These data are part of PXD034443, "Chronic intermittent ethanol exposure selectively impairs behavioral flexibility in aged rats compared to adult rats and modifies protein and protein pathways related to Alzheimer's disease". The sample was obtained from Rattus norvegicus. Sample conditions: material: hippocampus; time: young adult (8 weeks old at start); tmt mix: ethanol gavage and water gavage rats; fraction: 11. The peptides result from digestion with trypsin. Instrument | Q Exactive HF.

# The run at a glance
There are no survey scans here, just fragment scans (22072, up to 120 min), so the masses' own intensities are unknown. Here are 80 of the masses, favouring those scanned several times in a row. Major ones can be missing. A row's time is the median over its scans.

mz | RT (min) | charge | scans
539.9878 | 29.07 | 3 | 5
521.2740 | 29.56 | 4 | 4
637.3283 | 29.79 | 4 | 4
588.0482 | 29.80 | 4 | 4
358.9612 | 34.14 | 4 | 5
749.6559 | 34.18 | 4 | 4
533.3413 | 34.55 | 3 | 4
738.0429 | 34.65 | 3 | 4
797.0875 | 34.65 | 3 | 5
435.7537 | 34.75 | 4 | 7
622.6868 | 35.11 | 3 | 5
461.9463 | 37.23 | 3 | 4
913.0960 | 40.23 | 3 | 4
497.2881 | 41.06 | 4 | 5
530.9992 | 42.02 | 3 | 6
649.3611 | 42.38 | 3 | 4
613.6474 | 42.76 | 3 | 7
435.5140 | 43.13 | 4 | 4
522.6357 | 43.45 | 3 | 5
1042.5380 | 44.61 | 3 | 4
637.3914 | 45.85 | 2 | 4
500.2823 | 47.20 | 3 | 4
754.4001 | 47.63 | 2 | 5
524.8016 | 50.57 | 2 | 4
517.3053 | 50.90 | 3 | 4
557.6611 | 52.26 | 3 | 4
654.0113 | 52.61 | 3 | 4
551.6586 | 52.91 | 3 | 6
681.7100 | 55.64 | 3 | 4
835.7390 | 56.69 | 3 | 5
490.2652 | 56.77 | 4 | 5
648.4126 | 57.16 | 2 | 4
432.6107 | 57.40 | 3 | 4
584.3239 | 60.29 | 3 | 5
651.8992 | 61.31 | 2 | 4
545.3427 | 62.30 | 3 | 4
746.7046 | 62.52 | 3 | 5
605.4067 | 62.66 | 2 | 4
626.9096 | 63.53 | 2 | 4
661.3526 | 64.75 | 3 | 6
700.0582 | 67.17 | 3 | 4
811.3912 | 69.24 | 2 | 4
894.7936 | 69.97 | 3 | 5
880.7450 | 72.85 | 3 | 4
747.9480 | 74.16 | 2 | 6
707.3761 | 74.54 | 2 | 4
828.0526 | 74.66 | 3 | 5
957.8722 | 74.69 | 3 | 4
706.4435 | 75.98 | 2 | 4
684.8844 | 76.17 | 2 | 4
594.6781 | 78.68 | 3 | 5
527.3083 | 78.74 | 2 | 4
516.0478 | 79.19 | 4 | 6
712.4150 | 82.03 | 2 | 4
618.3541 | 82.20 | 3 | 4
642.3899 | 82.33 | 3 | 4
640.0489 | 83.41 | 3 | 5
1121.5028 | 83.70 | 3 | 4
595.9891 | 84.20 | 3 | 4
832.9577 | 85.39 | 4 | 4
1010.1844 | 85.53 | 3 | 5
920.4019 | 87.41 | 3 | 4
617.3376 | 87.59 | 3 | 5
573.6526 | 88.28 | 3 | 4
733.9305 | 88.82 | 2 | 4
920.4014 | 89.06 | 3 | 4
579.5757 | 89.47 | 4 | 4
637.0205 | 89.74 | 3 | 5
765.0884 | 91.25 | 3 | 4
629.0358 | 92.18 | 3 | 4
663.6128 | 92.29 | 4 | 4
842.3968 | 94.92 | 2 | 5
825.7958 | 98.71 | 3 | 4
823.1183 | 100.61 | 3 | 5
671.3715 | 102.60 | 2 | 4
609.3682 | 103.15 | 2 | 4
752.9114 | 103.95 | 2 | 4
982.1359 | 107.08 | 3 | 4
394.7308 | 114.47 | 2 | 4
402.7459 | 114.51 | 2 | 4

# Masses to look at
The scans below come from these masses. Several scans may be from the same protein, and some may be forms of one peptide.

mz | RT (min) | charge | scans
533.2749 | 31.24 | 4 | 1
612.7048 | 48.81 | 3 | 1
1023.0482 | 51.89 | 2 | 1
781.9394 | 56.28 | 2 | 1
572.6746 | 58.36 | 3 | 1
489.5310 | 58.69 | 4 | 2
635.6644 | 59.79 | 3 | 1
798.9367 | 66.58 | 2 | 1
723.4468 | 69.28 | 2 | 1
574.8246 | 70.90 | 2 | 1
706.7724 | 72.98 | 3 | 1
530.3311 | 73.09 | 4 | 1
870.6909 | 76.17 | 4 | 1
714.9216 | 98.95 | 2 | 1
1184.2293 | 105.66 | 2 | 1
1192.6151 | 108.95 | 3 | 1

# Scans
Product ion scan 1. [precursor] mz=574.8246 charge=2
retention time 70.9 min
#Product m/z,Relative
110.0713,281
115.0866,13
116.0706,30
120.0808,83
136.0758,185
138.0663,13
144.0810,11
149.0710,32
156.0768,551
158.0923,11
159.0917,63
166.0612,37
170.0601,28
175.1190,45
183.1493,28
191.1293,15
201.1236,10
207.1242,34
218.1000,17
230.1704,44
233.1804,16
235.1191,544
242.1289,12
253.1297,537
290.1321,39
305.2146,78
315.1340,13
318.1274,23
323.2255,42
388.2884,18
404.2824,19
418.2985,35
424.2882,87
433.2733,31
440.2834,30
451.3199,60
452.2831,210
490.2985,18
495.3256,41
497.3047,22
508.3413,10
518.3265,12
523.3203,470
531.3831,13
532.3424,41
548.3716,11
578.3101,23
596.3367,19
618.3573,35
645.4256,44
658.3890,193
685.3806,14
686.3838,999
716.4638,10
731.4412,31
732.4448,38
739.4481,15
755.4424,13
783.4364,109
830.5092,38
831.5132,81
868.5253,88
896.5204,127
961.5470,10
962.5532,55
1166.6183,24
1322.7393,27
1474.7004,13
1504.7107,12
First choice: (tmtpro)-FAYPIPH
Estimated probability: 0.98
Protein: Peripheral plasma membrane protein CASK (Cask, Q62915)
Peak identities: y1 +H 156.08, y2 +P 253.13, b1 +(tmtpro)-F 452.28, b2 +A 523.32, b3 +Y 686.38, b4 +P 783.44, b5 +I 896.52, y1-H2O 138.07, y2-H2O 235.12, a1 424.29, a2 495.33, a3 658.39, a4 755.44, a5 868.53, Imm-H 110.07, Imm-F 120.08, Imm-Y 136.08, whole tag 305.21

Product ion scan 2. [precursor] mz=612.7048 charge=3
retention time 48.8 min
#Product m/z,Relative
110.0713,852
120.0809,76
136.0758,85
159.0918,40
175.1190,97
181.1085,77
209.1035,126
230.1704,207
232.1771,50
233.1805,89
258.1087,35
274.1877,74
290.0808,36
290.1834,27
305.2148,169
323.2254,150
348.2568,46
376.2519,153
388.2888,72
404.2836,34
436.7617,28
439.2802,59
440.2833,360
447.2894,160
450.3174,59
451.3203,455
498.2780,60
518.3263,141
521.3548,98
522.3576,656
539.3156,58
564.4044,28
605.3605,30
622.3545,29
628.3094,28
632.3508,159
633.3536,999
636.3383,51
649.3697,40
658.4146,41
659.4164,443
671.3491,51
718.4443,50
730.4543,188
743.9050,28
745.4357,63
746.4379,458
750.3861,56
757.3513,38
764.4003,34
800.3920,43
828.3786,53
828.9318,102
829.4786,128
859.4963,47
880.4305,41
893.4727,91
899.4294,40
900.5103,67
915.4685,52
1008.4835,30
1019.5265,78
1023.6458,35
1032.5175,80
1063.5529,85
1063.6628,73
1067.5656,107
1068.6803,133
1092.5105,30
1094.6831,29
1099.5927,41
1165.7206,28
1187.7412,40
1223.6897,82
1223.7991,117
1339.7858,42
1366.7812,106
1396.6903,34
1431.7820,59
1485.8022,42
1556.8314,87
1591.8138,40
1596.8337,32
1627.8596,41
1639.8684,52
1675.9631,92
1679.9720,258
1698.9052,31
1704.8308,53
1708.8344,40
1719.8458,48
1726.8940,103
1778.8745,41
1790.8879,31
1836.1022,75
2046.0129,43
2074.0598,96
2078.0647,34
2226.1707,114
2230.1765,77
First choice: (tmtpro)-K(tmtpro)AIHEVFEVR
Estimated probability: 0.90
Protein: Ras-related GTP-binding protein (Rragd, A0A9K3Y831)
Peak identities: y1 +R 175.12, y2 +V 274.19, y5 +VFE 649.37, y7 +HE 915.47, y9 +AI 1099.59, b5 1187.74, prec 1836.10, Imm-H 110.07, Imm-F 120.08, whole tag 305.21

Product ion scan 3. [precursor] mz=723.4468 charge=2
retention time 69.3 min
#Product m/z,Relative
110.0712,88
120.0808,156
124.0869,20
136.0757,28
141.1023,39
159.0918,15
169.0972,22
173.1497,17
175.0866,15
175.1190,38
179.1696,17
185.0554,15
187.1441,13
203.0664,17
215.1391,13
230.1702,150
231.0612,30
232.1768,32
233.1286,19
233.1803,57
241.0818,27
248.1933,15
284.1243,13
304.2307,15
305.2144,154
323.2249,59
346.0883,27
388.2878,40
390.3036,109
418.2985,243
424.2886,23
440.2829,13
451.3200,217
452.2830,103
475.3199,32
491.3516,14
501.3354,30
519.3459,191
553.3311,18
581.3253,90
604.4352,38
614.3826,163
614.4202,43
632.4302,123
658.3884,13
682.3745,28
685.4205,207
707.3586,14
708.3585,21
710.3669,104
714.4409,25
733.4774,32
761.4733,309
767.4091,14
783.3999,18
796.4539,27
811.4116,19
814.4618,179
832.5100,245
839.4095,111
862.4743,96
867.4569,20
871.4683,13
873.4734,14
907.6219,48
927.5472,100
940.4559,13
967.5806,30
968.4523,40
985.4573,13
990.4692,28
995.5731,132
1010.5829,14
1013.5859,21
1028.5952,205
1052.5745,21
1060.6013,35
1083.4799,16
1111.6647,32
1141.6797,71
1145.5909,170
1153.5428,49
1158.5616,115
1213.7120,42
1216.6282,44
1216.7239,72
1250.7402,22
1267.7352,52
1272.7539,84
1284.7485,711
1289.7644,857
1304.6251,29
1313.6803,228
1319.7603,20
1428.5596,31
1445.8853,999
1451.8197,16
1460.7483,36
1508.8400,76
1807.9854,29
First choice: (tmtpro)-LTIEAYK(tmtpro)
Estimated probability: 0.99
Protein: Dystonin (Dst, A0A8I5ZQD4)
Peak identities: y1 +K(tmtpro) 451.32, y2 +Y 614.38, y3 +A 685.42, y4 +E 814.46, y5 +I 927.55, y6 +T 1028.60, b1 +(tmtpro)-L 418.30, b2 +T 519.35, b3 +I 632.43, b4 +E 761.47, b5 +A 832.51, b6 +Y 995.57, y4-H2O 796.45, y6-H2O 1010.58, b2-H2O 501.34, b3-H2O 614.42, a1 390.30, a2 491.35, a3 604.44, a4 733.48, a6 967.58, prec-H2O(2+) 714.44, prec 1445.89, Imm-Y 136.08, whole tag 305.21

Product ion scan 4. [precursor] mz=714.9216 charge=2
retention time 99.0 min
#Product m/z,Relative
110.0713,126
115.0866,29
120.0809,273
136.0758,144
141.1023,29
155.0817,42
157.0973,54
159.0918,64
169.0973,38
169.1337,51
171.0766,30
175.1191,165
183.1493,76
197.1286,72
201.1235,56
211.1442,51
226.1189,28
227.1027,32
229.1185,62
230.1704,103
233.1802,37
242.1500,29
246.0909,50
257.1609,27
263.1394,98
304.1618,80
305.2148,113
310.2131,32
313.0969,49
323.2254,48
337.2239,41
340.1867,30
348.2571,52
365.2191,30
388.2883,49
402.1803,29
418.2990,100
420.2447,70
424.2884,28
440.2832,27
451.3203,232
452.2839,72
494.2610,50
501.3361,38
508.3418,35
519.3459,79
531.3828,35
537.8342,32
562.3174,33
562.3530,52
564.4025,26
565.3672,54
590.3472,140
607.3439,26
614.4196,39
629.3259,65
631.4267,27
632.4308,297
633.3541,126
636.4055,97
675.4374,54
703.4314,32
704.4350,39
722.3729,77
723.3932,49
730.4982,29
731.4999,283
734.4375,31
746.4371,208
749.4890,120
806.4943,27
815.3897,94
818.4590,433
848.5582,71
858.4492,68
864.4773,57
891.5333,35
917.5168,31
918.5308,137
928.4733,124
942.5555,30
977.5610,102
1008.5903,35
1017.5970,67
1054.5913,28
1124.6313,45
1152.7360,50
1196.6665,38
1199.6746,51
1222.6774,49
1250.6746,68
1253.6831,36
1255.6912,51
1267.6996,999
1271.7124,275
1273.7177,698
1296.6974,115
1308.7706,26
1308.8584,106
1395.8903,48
First choice: (tmtpro)-FLALVC(cam)FVR
Estimated probability: 0.90
Protein: Ras-related GTP-binding protein (Rragd, A0A9K3Y831)
Peak identities: y1 +R 175.12, y7 864.48, y8 +L 977.56, b1 +(tmtpro)-F 452.28, b2 +L 565.37, b3 +A 636.41, b4 +L 749.49, b5 +V 848.56, b6 +C(cam) 1008.59, y2-NH3 257.16, a1 424.29, Imm-F 120.08, whole tag 305.21

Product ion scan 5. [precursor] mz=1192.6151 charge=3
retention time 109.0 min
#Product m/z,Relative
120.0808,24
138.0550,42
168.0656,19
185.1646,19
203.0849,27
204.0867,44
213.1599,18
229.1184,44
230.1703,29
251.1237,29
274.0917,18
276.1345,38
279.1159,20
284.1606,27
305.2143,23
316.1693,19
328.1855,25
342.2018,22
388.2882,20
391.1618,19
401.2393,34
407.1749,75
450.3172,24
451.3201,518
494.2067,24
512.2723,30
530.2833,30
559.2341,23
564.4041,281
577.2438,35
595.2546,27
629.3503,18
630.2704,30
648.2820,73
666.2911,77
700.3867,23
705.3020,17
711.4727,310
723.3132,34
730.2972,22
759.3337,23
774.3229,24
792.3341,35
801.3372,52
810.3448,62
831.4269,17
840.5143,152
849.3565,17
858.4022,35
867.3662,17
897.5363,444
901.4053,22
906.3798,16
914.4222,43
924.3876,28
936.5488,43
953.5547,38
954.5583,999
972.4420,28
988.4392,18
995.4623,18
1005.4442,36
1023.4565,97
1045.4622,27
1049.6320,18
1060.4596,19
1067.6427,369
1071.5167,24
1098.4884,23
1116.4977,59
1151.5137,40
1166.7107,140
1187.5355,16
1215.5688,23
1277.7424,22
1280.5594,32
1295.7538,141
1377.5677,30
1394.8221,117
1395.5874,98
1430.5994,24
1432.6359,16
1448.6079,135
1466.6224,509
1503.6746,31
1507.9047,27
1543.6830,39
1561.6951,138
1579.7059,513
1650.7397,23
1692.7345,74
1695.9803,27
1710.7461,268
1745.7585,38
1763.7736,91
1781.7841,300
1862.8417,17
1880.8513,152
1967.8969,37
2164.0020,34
First choice: MFQSTAGSGGVQEDALMAVSTLVEVLGGEFLK(tmtpro)
Estimated probability: 0.99
Protein: Importin subunit beta-1 (Kpnb1, P52296)
Peak identities: y1 +K(tmtpro) 451.32, y2 +L 564.40, y3 +F 711.47, y4 +E 840.51, y5 +G 897.54, y6 +G 954.56, y7 +L 1067.64, y8 +V 1166.71, y9 +E 1295.75, y10 +V 1394.82, y11 +L 1507.90, y13 +ST 1695.98, b2 +MF 279.12, b3 +Q 407.17, b4 +S 494.21, b5 +T 595.25, b6 +A 666.29, b7 +G 723.31, b8 +S 810.34, b9 +G 867.37, b10 +G 924.39, b11 +V 1023.46, b12 +Q 1151.51, b13 +E 1280.56, b14 +D 1395.59, b15 +A 1466.62, b16 +L 1579.71, b17 +M 1710.75, b18 +A 1781.78, b19 +V 1880.85, b20 +S 1967.90, y6-H2O 936.55, y7-H2O 1049.63, y9-H2O 1277.74, b5-H2O 577.24, b6-H2O 648.28, b7-H2O 705.30, b8-H2O 792.33, b9-H2O 849.36, b10-H2O 906.38, b11-H2O 1005.44, b14-H2O 1377.57, b15-H2O 1448.61, b16-H2O 1561.70, b17-H2O 1692.73, b18-H2O 1763.77, b19-H2O 1862.84, b22-H2O 2164.00, a2 251.12, a11 995.46, internal LV-CO 185.16, internal MA 203.08, internal LV 213.16, internal VE 229.12, internal FQ 276.13, internal ALM 316.17, internal VEV 328.19, internal LVE 342.20, internal GGEF 391.16, internal VSTL 401.24, Imm-F 120.08, whole tag 305.21

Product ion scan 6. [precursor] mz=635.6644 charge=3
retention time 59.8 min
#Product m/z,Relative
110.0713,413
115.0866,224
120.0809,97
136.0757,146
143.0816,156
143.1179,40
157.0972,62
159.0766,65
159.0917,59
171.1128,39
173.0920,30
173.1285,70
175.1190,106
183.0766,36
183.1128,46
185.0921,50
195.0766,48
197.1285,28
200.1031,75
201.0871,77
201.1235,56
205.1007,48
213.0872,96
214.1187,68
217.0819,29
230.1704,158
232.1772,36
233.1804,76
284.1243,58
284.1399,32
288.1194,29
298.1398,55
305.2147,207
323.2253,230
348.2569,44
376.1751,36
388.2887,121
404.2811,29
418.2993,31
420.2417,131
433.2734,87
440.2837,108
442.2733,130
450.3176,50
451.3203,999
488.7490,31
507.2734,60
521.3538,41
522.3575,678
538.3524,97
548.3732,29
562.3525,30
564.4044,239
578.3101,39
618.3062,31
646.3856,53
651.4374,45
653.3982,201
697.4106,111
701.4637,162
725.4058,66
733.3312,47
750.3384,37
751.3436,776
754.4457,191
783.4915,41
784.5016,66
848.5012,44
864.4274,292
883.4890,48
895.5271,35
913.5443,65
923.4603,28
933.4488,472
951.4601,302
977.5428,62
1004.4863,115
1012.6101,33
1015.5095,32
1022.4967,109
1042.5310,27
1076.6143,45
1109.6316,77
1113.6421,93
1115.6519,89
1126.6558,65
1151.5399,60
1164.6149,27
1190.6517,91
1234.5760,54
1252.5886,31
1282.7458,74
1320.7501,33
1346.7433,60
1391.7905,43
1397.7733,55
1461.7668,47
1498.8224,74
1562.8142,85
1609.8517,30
First choice: (tmtpro)-N(deam)SEDLSAETMAK(tmtpro)
Estimated probability: 0.99
Protein: Protein phosphatase methylesterase 1 (Ppme1, Q4FZT2)
Peak identities: y1 +K(tmtpro) 451.32, y2 +A 522.36, y3 +M 653.40, y4 +T 754.45, y5 +E 883.49, b1 +(tmtpro)-N(deam) 420.24, b2 +S 507.27, b4 +ED 751.34, b5 +L 864.43, b6 +S 951.46, b7 +A 1022.50, b8 +E 1151.54, b9 +T 1252.59, b3-H2O 618.31, b4-H2O 733.33, b6-H2O 933.45, b7-H2O 1004.49, b9-H2O 1234.58, a6 923.46, internal SA 159.08, internal AE-CO 173.09, internal LS-CO 173.13, internal AE-H2O 183.08, internal LS-H2O 183.11, internal AE 201.09, internal LS 201.12, internal SE 217.08, internal SAE 288.12, whole tag 305.21

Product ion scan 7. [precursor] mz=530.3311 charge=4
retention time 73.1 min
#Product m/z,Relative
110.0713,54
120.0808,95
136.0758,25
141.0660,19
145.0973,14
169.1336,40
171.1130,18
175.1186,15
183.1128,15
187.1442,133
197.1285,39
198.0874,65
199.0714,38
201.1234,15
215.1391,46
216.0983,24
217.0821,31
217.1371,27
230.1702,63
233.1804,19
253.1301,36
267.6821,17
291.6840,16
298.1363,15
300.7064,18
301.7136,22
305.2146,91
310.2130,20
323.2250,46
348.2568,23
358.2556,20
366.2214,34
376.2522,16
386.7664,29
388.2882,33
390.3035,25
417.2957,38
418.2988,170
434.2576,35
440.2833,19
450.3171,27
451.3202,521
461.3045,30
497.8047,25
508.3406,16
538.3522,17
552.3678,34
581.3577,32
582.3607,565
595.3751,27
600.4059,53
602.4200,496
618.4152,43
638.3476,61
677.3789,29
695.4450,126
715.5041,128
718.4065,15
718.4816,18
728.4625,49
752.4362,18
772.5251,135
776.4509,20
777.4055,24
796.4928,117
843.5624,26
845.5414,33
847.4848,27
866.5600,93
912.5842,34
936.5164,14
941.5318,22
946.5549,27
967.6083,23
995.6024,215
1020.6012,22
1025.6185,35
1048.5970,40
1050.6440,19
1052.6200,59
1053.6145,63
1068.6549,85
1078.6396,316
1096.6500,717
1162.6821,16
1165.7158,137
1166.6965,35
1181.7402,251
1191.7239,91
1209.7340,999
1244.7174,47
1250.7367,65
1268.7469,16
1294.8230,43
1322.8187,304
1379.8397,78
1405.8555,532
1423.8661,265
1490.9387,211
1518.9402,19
First choice: (tmtpro)-EK(tmtpro)ETLITIMK(tmtpro)
Estimated probability: 0.99
Protein: Secretogranin-3 (Scg3, P47868)
Peak identities: y1 +K(tmtpro) 451.32, y2 +M 582.36, y2(2+) 291.68, y3 +I 695.45, y4 +T 796.49, b1 +(tmtpro)-E 434.26, b2 +K(tmtpro) 866.56, b3 +E 995.60, b4 +T 1096.65, b5 +L 1209.73, b6 +I 1322.82, b7 +T 1423.87, b4-H2O 1078.64, b5-H2O 1191.72, b7-H2O 1405.86, b8-H2O 1518.94, a3 967.61, a4 1068.65, a5 1181.74, a6 1294.82, internal TL-CO 187.14, internal TL-H2O 197.13, internal TL 215.14, whole tag 305.21

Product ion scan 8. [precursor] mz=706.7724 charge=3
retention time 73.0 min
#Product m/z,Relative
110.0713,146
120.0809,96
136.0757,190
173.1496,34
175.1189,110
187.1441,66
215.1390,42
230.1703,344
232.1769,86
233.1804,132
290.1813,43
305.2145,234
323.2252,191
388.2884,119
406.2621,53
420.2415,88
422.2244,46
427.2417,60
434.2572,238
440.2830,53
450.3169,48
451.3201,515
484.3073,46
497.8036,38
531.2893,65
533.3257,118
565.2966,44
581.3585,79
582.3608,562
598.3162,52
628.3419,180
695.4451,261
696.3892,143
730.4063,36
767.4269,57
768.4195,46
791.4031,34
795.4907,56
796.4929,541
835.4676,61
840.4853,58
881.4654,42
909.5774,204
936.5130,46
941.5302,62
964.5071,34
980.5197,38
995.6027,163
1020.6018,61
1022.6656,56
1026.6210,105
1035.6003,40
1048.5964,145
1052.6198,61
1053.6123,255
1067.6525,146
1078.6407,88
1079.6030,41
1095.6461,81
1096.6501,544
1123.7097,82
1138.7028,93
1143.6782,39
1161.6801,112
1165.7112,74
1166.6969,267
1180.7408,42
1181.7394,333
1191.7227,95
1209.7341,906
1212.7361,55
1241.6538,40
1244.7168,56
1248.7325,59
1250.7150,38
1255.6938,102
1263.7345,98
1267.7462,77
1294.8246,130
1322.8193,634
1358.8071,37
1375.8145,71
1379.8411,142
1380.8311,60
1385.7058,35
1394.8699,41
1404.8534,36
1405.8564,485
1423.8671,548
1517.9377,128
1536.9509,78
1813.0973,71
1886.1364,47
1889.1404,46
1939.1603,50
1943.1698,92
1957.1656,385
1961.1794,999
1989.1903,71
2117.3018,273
Same neutral mass as scan 7, at another charge and at about the same time. Shared peaks include that scan's b4, b5, b6, b7, y1, y2, y3 and y4.
First choice: (tmtpro)-EK(tmtpro)ETLITIMK(tmtpro)
Estimated probability: 0.99
Protein: Secretogranin-3 (Scg3, P47868)
Peak identities: y1 +K(tmtpro) 451.32, y2 +M 582.36, y3 +I 695.45, y4 +T 796.49, y5 +I 909.58, y6 +L 1022.67, y7 +T 1123.71, b1 +(tmtpro)-E 434.26, b3 +K(tmtpro)E 995.60, b4 +T 1096.65, b5 +L 1209.73, b6 +I 1322.82, b7 +T 1423.87, b8 +I 1536.95, b4-H2O 1078.64, b5-H2O 1191.72, b7-H2O 1405.86, a1 406.26, a5 1181.74, a6 1294.82, internal TL-CO 187.14, internal TL 215.14, whole tag 305.21

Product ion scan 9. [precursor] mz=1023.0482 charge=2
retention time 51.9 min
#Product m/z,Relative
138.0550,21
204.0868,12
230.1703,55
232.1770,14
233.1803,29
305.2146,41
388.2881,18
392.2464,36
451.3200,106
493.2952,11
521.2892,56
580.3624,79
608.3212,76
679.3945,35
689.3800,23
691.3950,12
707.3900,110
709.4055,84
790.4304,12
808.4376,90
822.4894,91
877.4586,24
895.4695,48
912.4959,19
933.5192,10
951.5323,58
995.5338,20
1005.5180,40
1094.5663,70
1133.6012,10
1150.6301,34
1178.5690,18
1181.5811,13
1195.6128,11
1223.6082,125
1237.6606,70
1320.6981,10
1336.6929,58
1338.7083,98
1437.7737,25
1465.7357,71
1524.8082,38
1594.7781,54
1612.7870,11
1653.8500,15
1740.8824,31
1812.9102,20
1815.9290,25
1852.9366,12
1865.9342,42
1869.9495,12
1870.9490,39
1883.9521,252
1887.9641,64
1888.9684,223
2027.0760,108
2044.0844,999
First choice: (tmtpro)-SESVTSQAELEEK(tmtpro)
Estimated probability: 0.99
Protein: NIPA magnesium transporter 1 (Nipa1, A0ABK0LT49)
Peak identities: y1 +K(tmtpro) 451.32, y2 +E 580.36, y3 +E 709.41, y4 +L 822.49, y5 +E 951.53, y7 +QA 1150.63, y8 +S 1237.66, y9 +T 1338.71, y10 +V 1437.77, y11 +S 1524.81, y12 +E 1653.85, b1 +(tmtpro)-S 392.25, b2 +E 521.29, b3 +S 608.32, b4 +V 707.39, b5 +T 808.44, b6 +S 895.47, b8 +QA 1094.57, b9 +E 1223.61, b10 +L 1336.69, b11 +E 1465.74, b12 +E 1594.78, y3-H2O 691.40, y5-H2O 933.52, y7-NH3 1133.60, y9-H2O 1320.70, b4-H2O 689.38, b5-H2O 790.43, b6-H2O 877.46, b7-H2O 1005.52, a2 493.30, a4 679.39, a9 1195.61, whole tag 305.21

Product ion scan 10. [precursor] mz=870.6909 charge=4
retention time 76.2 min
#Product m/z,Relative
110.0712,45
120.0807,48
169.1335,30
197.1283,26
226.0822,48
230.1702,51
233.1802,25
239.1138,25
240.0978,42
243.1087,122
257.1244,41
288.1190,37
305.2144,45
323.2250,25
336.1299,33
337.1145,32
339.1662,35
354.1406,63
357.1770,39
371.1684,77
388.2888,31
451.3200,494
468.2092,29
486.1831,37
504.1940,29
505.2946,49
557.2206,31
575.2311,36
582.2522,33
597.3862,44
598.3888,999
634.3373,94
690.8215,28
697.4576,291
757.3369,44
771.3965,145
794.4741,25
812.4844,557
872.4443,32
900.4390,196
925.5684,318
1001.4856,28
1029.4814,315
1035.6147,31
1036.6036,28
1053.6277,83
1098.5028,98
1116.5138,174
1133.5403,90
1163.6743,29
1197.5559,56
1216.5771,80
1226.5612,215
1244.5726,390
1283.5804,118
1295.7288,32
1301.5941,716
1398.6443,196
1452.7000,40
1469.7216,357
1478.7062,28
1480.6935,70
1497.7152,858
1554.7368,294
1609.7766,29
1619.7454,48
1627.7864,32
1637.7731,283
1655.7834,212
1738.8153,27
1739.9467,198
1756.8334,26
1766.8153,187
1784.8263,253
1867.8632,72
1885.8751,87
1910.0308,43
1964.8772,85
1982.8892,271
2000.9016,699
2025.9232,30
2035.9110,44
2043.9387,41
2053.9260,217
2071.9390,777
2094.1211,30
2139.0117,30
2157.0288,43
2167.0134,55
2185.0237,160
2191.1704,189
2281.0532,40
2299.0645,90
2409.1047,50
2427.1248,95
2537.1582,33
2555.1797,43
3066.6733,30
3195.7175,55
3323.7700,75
First choice: (tmtpro)-AEEHEESQGPVGTETDAINQQLDVFK(tmtpro)
Estimated probability: 0.99
Protein: Dystonin (Dst, A0A8I5ZQD4)
Peak identities: y1 +K(tmtpro) 451.32, y2 +F 598.39, y3 +V 697.46, y4 +D 812.48, y5 +L 925.57, y6 +Q 1053.63, y8 +NQ 1295.73, b2 +(tmtpro)-AE 505.29, b3 +E 634.34, b4 +H 771.40, b5 +E 900.44, b6 +E 1029.48, b7 +S 1116.51, b8 +Q 1244.57, b9 +G 1301.59, b10 +P 1398.64, b11 +V 1497.72, b12 +G 1554.74, b13 +T 1655.78, b14 +E 1784.83, b15 +T 1885.88, b16 +D 2000.90, b17 +A 2071.94, b18 +I 2185.02, b19 +N 2299.06, b20 +Q 2427.12, b21 +Q 2555.18, y4-H2O 794.47, y6-H2O 1035.61, y6-NH3 1036.60, y7-H2O 1163.67, b7-H2O 1098.50, b8-H2O 1226.56, b9-H2O 1283.58, b10-H2O(2+) 690.82, b11-NH3 1480.69, b13-H2O 1637.77, b14-H2O 1766.82, b15-H2O 1867.86, b16-H2O 1982.89, b17-H2O 2053.93, b18-H2O 2167.01, b19-H2O 2281.05, b20-H2O 2409.10, b21-H2O 2537.16, a5 872.44, a6 1001.49, a8 1216.58, a11 1469.72, a13 1627.79, a14 1756.83, a17 2043.94, a18 2157.03, internal PV-CO 169.13, internal PV 197.13, internal NQ 243.11, internal QQ 257.12, internal GTE 288.12, internal QLD 357.18, internal NQQ 371.17, Imm-H 110.07, Imm-F 120.08, whole tag 305.21

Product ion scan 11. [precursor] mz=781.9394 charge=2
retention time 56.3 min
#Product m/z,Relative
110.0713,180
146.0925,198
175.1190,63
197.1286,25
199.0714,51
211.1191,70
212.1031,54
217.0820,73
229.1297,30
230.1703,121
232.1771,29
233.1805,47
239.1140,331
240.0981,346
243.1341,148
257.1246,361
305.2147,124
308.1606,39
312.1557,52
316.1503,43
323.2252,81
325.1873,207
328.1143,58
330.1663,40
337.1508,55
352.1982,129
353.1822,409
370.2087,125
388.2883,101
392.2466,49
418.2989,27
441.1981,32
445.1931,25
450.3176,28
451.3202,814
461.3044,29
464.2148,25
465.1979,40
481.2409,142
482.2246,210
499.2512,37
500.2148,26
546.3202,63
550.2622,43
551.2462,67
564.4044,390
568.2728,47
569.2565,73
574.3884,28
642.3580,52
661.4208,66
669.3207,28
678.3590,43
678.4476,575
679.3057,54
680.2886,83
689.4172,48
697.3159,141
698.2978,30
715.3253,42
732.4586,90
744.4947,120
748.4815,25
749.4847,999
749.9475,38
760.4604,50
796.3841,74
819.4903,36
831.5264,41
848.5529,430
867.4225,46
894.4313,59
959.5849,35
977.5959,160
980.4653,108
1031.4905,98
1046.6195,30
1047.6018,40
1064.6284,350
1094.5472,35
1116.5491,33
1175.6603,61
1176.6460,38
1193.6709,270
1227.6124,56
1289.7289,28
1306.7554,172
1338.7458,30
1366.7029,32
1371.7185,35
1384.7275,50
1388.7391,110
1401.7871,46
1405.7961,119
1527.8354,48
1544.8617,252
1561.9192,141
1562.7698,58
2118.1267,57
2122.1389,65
First choice: QQIESEVANLK(tmtpro)
Estimated probability: 0.99
Protein: COP9 signalosome subunit 7A (Cops7a, G3V8Z9)
Peak identities: y1 +K(tmtpro) 451.32, y2 +L 564.40, y3 +N 678.45, y4 +A 749.48, y5 +V 848.55, y6 +E 977.60, y7 +S 1064.63, y8 +E 1193.67, y9 +I 1306.76, b2 +QQ 257.12, b3 +I 370.21, b4 +E 499.25, b6 +SE 715.33, y3-NH3 661.42, y4-NH3 732.46, y5-NH3 831.53, y6-H2O 959.58, y7-H2O 1046.62, y7-NH3 1047.60, y8-H2O 1175.66, y8-NH3 1176.65, y9-NH3 1289.73, b2-H2O 239.11, b2-NH3 240.10, b3-H2O 352.20, b3-NH3 353.18, b4-H2O 481.24, b4-NH3 482.22, b5-H2O 568.27, b5-NH3 569.26, b6-H2O 697.32, b6-NH3 698.30, b7-H2O 796.38, b8-H2O 867.42, b10-H2O 1094.55, a2 229.13, internal ES-H2O 199.07, internal ES 217.08, internal IE 243.13, internal IES-H2O 312.16, internal SEV 316.15, internal IES 330.17, internal ESEV 445.19, whole tag 305.21

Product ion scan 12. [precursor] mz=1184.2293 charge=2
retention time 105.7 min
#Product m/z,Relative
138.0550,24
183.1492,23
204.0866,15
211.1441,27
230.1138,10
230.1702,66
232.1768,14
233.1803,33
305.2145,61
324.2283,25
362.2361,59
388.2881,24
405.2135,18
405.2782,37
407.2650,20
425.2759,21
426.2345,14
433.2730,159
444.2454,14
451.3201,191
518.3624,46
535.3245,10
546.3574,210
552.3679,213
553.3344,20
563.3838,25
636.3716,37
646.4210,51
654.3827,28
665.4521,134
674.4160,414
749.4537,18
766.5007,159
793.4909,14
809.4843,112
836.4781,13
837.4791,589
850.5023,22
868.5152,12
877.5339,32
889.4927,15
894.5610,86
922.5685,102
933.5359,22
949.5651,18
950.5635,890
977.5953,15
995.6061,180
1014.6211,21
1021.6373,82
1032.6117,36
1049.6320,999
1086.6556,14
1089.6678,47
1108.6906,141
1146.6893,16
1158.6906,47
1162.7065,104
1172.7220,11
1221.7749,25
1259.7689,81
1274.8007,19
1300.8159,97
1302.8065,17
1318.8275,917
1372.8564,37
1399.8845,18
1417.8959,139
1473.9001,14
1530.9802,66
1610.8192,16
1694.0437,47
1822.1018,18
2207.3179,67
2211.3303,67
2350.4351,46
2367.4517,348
First choice: (tmtpro)-GALQYLVPILTQTLTK(tmtpro)
Estimated probability: 0.99
Protein: Importin subunit beta-1 (Kpnb1, P52296)
Peak identities: y1 +K(tmtpro) 451.32, y2 +T 552.37, y3 +L 665.45, y4 +T 766.50, y5 +Q 894.56, y6 +T 995.61, y7 +L 1108.69, y8 +I 1221.77, y9 +P 1318.83, y10 +V 1417.90, y11 +L 1530.98, y12 +Y 1694.04, y13 +Q 1822.10, b1 +(tmtpro)-G 362.24, b2 +A 433.27, b3 +L 546.36, b4 +Q 674.42, b5 +Y 837.48, b6 +L 950.56, b7 +V 1049.63, b8 +P 1146.69, b9 +I 1259.77, b10 +L 1372.86, b11 +T 1473.90, y5-NH3 877.53, y6-H2O 977.60, y9-H2O 1300.82, y10-H2O 1399.88, b6-NH3 933.54, b7-NH3 1032.61, a2 405.28, a3 518.36, a4 646.42, a5 809.48, a6 922.57, a7 1021.64, prec 2367.45, internal PI-CO 183.15, internal PI 211.14, internal TQ 230.11, internal PIL 324.23, internal LQY 405.21, internal PILT 425.28, internal LTQT 444.25, internal PILTQ 553.33, internal PILTQT 654.38, whole tag 305.21

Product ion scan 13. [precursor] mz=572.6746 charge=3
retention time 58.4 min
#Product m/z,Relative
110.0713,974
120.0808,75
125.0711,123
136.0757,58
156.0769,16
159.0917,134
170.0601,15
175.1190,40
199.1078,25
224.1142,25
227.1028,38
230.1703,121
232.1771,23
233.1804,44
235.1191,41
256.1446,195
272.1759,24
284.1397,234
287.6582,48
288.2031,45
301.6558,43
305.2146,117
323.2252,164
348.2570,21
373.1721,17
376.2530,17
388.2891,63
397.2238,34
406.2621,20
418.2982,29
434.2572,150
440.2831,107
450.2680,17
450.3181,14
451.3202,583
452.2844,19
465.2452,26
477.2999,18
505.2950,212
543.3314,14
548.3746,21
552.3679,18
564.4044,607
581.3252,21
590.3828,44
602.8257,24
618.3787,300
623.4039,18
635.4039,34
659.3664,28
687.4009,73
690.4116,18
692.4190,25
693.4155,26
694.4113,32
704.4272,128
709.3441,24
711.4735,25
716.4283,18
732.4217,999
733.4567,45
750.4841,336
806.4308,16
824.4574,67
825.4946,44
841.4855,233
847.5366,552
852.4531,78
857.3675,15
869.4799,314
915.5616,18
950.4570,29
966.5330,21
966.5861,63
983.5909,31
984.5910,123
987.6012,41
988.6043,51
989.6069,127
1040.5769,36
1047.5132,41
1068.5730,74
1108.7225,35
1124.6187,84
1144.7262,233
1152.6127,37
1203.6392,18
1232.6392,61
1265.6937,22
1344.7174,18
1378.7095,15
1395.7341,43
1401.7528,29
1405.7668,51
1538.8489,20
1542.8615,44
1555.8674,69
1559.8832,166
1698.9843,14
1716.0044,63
First choice: (tmtpro)-EALNHPWLK(tmtpro)
Estimated probability: 0.99
Protein: Peripheral plasma membrane protein CASK (Cask, Q62915)
Peak identities: y1 +K(tmtpro) 451.32, y2 +L 564.40, y3 +W 750.48, y4 +P 847.54, y5 +H 984.59, b1 +(tmtpro)-E 434.26, b2 +A 505.30, b3 +L 618.38, b4 +N 732.42, b5 +H 869.48, b6 +P 966.53, b7 +W 1152.61, b8 +L 1265.69, y3-NH3 733.46, b5-NH3 852.45, a1 406.26, a2 477.30, a3 590.38, a4 704.43, a5 841.49, a7 1124.62, prec 1716.00, internal HP 235.12, internal PW-CO 256.14, internal PW 284.14, internal PWL 397.22, Imm-H 110.07, Imm-W 159.09, whole tag 305.21

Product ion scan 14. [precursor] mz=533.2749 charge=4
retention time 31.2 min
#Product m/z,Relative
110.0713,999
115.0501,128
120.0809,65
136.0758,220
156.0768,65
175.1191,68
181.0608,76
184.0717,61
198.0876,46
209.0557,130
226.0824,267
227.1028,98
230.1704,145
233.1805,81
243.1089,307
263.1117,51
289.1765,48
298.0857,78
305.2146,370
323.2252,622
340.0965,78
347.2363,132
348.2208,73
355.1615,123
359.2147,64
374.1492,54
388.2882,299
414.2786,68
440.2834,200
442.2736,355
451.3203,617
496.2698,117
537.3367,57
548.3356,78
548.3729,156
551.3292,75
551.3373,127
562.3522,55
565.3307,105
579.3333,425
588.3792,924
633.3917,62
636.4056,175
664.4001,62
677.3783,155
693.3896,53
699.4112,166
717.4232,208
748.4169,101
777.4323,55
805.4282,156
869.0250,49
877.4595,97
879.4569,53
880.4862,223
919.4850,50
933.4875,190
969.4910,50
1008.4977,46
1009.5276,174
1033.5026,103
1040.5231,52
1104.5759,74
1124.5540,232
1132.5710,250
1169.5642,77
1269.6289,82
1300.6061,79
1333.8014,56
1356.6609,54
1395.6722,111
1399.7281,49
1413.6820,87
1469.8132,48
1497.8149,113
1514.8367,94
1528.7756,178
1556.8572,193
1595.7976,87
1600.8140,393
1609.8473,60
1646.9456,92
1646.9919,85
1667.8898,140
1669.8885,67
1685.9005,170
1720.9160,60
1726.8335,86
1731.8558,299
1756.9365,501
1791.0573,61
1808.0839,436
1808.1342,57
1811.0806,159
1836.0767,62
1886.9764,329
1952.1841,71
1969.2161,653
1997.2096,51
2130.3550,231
First choice: NQMAEK(tmtpro)DEYEHK(tmtpro)
Estimated probability: 0.99
Protein: Heat shock-related 70 kDa protein 2 (Hspa2, P14659)
Peak identities: y1 +K(tmtpro) 451.32, y2 +H 588.38, y3 +E 717.42, y3(2+) 359.21, y4 +Y 880.49, y5 +E 1009.53, y6 +D 1124.55, y7 +K(tmtpro) 1556.86, y8 +E 1685.90, y9 +A 1756.94, b2 +NQ 243.11, b3 +M 374.15, y3-H2O 699.41, y8-H2O 1667.89, b2-NH3 226.08, internal AEK(tmtpro) 633.39, internal EK(tmtpro)D 677.38, internal AEK(tmtpro)D 748.42, Imm-H 110.07, Imm-Y 136.08, whole tag 305.21

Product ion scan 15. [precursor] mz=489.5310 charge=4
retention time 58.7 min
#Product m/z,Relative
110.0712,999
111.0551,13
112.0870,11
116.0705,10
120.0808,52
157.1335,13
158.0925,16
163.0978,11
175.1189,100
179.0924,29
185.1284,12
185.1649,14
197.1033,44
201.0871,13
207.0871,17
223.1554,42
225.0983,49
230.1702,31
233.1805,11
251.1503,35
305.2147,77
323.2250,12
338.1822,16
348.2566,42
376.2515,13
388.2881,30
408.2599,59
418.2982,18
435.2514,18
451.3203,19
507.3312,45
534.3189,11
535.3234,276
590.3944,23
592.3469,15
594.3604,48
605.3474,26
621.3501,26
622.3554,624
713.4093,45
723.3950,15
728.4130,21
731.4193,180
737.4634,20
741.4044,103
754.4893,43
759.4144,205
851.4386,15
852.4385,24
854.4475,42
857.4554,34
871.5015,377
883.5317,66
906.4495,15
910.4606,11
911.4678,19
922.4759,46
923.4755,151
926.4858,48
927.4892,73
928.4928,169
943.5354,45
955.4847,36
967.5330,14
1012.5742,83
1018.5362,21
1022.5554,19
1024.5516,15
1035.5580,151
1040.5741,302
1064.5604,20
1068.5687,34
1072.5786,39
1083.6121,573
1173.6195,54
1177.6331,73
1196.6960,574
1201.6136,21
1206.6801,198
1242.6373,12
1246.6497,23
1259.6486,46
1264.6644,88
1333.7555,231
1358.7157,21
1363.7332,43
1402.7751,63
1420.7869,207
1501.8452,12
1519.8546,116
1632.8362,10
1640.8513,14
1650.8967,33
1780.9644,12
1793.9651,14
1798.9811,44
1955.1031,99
First choice: (tmtpro)-MVSHLAEEFK(tmtpro)R
Estimated probability: 0.99
Protein: Heat shock-related 70 kDa protein 2 (Hspa2, P14659)
Peak identities: y1 +R 175.12, y3 +FK(tmtpro) 754.49, y4 +E 883.53, y5 +E 1012.57, y6 +A 1083.61, y7 +L 1196.70, y8 +H 1333.76, y9 +S 1420.79, y10 +V 1519.85, b2 +(tmtpro)-MV 535.32, b3 +S 622.36, b4 +H 759.41, b6 +LA 943.54, b7 +E 1072.58, b8 +E 1201.61, y1-NH3 158.09, y2-NH3 590.39, y3-NH3 737.46, y9-H2O 1402.78, y10-H2O 1501.85, b4-H2O 741.40, a1 408.26, a2 507.33, a3 594.36, a4 731.42, a8 1173.62, prec 1955.10, internal LA-CO 157.13, internal LA 185.13, internal SH-CO 197.10, internal AE 201.09, internal SH-H2O 207.09, internal HL-CO 223.16, internal SH 225.10, internal HL 251.15, internal SHL 338.18, Imm-H 110.07, Imm-R-NH3 112.09, Imm-F 120.08, whole tag 305.21

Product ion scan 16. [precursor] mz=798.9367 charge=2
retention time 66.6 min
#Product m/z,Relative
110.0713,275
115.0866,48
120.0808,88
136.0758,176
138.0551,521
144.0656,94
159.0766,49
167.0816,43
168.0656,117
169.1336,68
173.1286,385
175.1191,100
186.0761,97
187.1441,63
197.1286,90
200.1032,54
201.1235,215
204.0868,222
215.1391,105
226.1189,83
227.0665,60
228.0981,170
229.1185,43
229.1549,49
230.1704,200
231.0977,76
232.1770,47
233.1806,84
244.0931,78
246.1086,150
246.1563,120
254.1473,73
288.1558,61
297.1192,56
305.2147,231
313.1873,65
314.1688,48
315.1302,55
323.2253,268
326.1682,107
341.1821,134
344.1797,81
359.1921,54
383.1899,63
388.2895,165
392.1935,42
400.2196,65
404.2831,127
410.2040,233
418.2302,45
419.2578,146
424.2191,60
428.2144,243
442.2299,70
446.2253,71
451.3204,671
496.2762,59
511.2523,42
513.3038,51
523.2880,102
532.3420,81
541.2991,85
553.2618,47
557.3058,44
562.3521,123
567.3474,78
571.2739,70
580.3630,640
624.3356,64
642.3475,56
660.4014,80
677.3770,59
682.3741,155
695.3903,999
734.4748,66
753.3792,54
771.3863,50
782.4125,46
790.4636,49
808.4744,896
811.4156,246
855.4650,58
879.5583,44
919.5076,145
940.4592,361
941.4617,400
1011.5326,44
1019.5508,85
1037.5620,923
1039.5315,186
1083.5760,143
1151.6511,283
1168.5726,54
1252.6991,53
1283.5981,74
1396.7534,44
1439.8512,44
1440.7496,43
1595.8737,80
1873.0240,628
First choice: SLSGTLTELDEK(tmtpro)
Estimated probability: 0.99
Protein: Dystonin (Dst, A0A8I5ZQD4)
Peak identities: y1 +K(tmtpro) 451.32, y2 +E 580.36, y3 +D 695.39, y4 +L 808.47, y7 +LTE 1151.65, y8 +T 1252.70, y10 +SG 1396.75, b2 +SL 201.12, b3 +S 288.16, b5 +GT 446.23, y2-H2O 562.35, y3-H2O 677.38, y4-H2O 790.46, y5-H2O 919.51, b5-H2O 428.21, b6-H2O 541.30, b7-H2O 642.35, b8-H2O 771.39, a2 173.13, a5 418.23, internal SGT-H2O 228.10, internal SGT 246.11, internal LTE 344.18, internal LSGT 359.19, whole tag 305.21

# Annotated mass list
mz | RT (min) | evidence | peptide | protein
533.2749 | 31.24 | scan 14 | NQMAEK(tmtpro)DEYEHK(tmtpro) | Hspa2
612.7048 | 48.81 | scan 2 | (tmtpro)-K(tmtpro)AIHEVFEVR | Rragd
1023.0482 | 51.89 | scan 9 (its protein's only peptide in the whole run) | (tmtpro)-SESVTSQAELEEK(tmtpro) | Nipa1 (rests on one peptide)
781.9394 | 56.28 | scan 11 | QQIESEVANLK(tmtpro) | Cops7a
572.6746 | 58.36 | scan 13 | (tmtpro)-EALNHPWLK(tmtpro) | Cask
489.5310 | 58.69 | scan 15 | (tmtpro)-MVSHLAEEFK(tmtpro)R | Hspa2
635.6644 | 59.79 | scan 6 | (tmtpro)-N(deam)SEDLSAETMAK(tmtpro) | Ppme1
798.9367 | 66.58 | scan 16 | SLSGTLTELDEK(tmtpro) | Dst
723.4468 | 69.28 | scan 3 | (tmtpro)-LTIEAYK(tmtpro) | Dst
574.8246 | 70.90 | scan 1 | (tmtpro)-FAYPIPH | Cask
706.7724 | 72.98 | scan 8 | (tmtpro)-EK(tmtpro)ETLITIMK(tmtpro) | Scg3
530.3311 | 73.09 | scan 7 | (tmtpro)-EK(tmtpro)ETLITIMK(tmtpro) | Scg3
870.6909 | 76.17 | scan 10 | (tmtpro)-AEEHEESQGPVGTETDAINQQLDVFK(tmtpro) | Dst
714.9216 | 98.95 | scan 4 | (tmtpro)-FLALVC(cam)FVR | Rragd
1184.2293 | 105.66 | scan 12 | (tmtpro)-GALQYLVPILTQTLTK(tmtpro) | Kpnb1
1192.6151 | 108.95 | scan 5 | MFQSTAGSGGVQEDALMAVSTLVEVLGGEFLK(tmtpro) | Kpnb1

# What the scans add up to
- Scans 1 and 13: 2 peptides of Peripheral plasma membrane protein CASK (Cask, Q62915). These scans cover residues 269-277 and 750-756 of its 909 residues.
- Scans 2 and 4: 2 peptides of Ras-related GTP-binding protein (Rragd, A0A9K3Y831). These scans cover residues 334-342 and 361-370 of its 399 residues.
- Scans 3, 10 and 16: 3 peptides of Dystonin (Dst, A0A8I5ZQD4). These scans cover residues 952-958, 4840-4851 and 5393-5418 of its 7701 residues.
- Scans 5 and 12: 2 peptides of Importin subunit beta-1 (Kpnb1, P52296). These scans cover residues 316-331 and 613-644 of its 875 residues.
- Scans 14 and 15: 2 peptides of Heat shock-related 70 kDa protein 2 (Hspa2, P14659). These scans cover residues 240-250 and 587-598 of its 633 residues.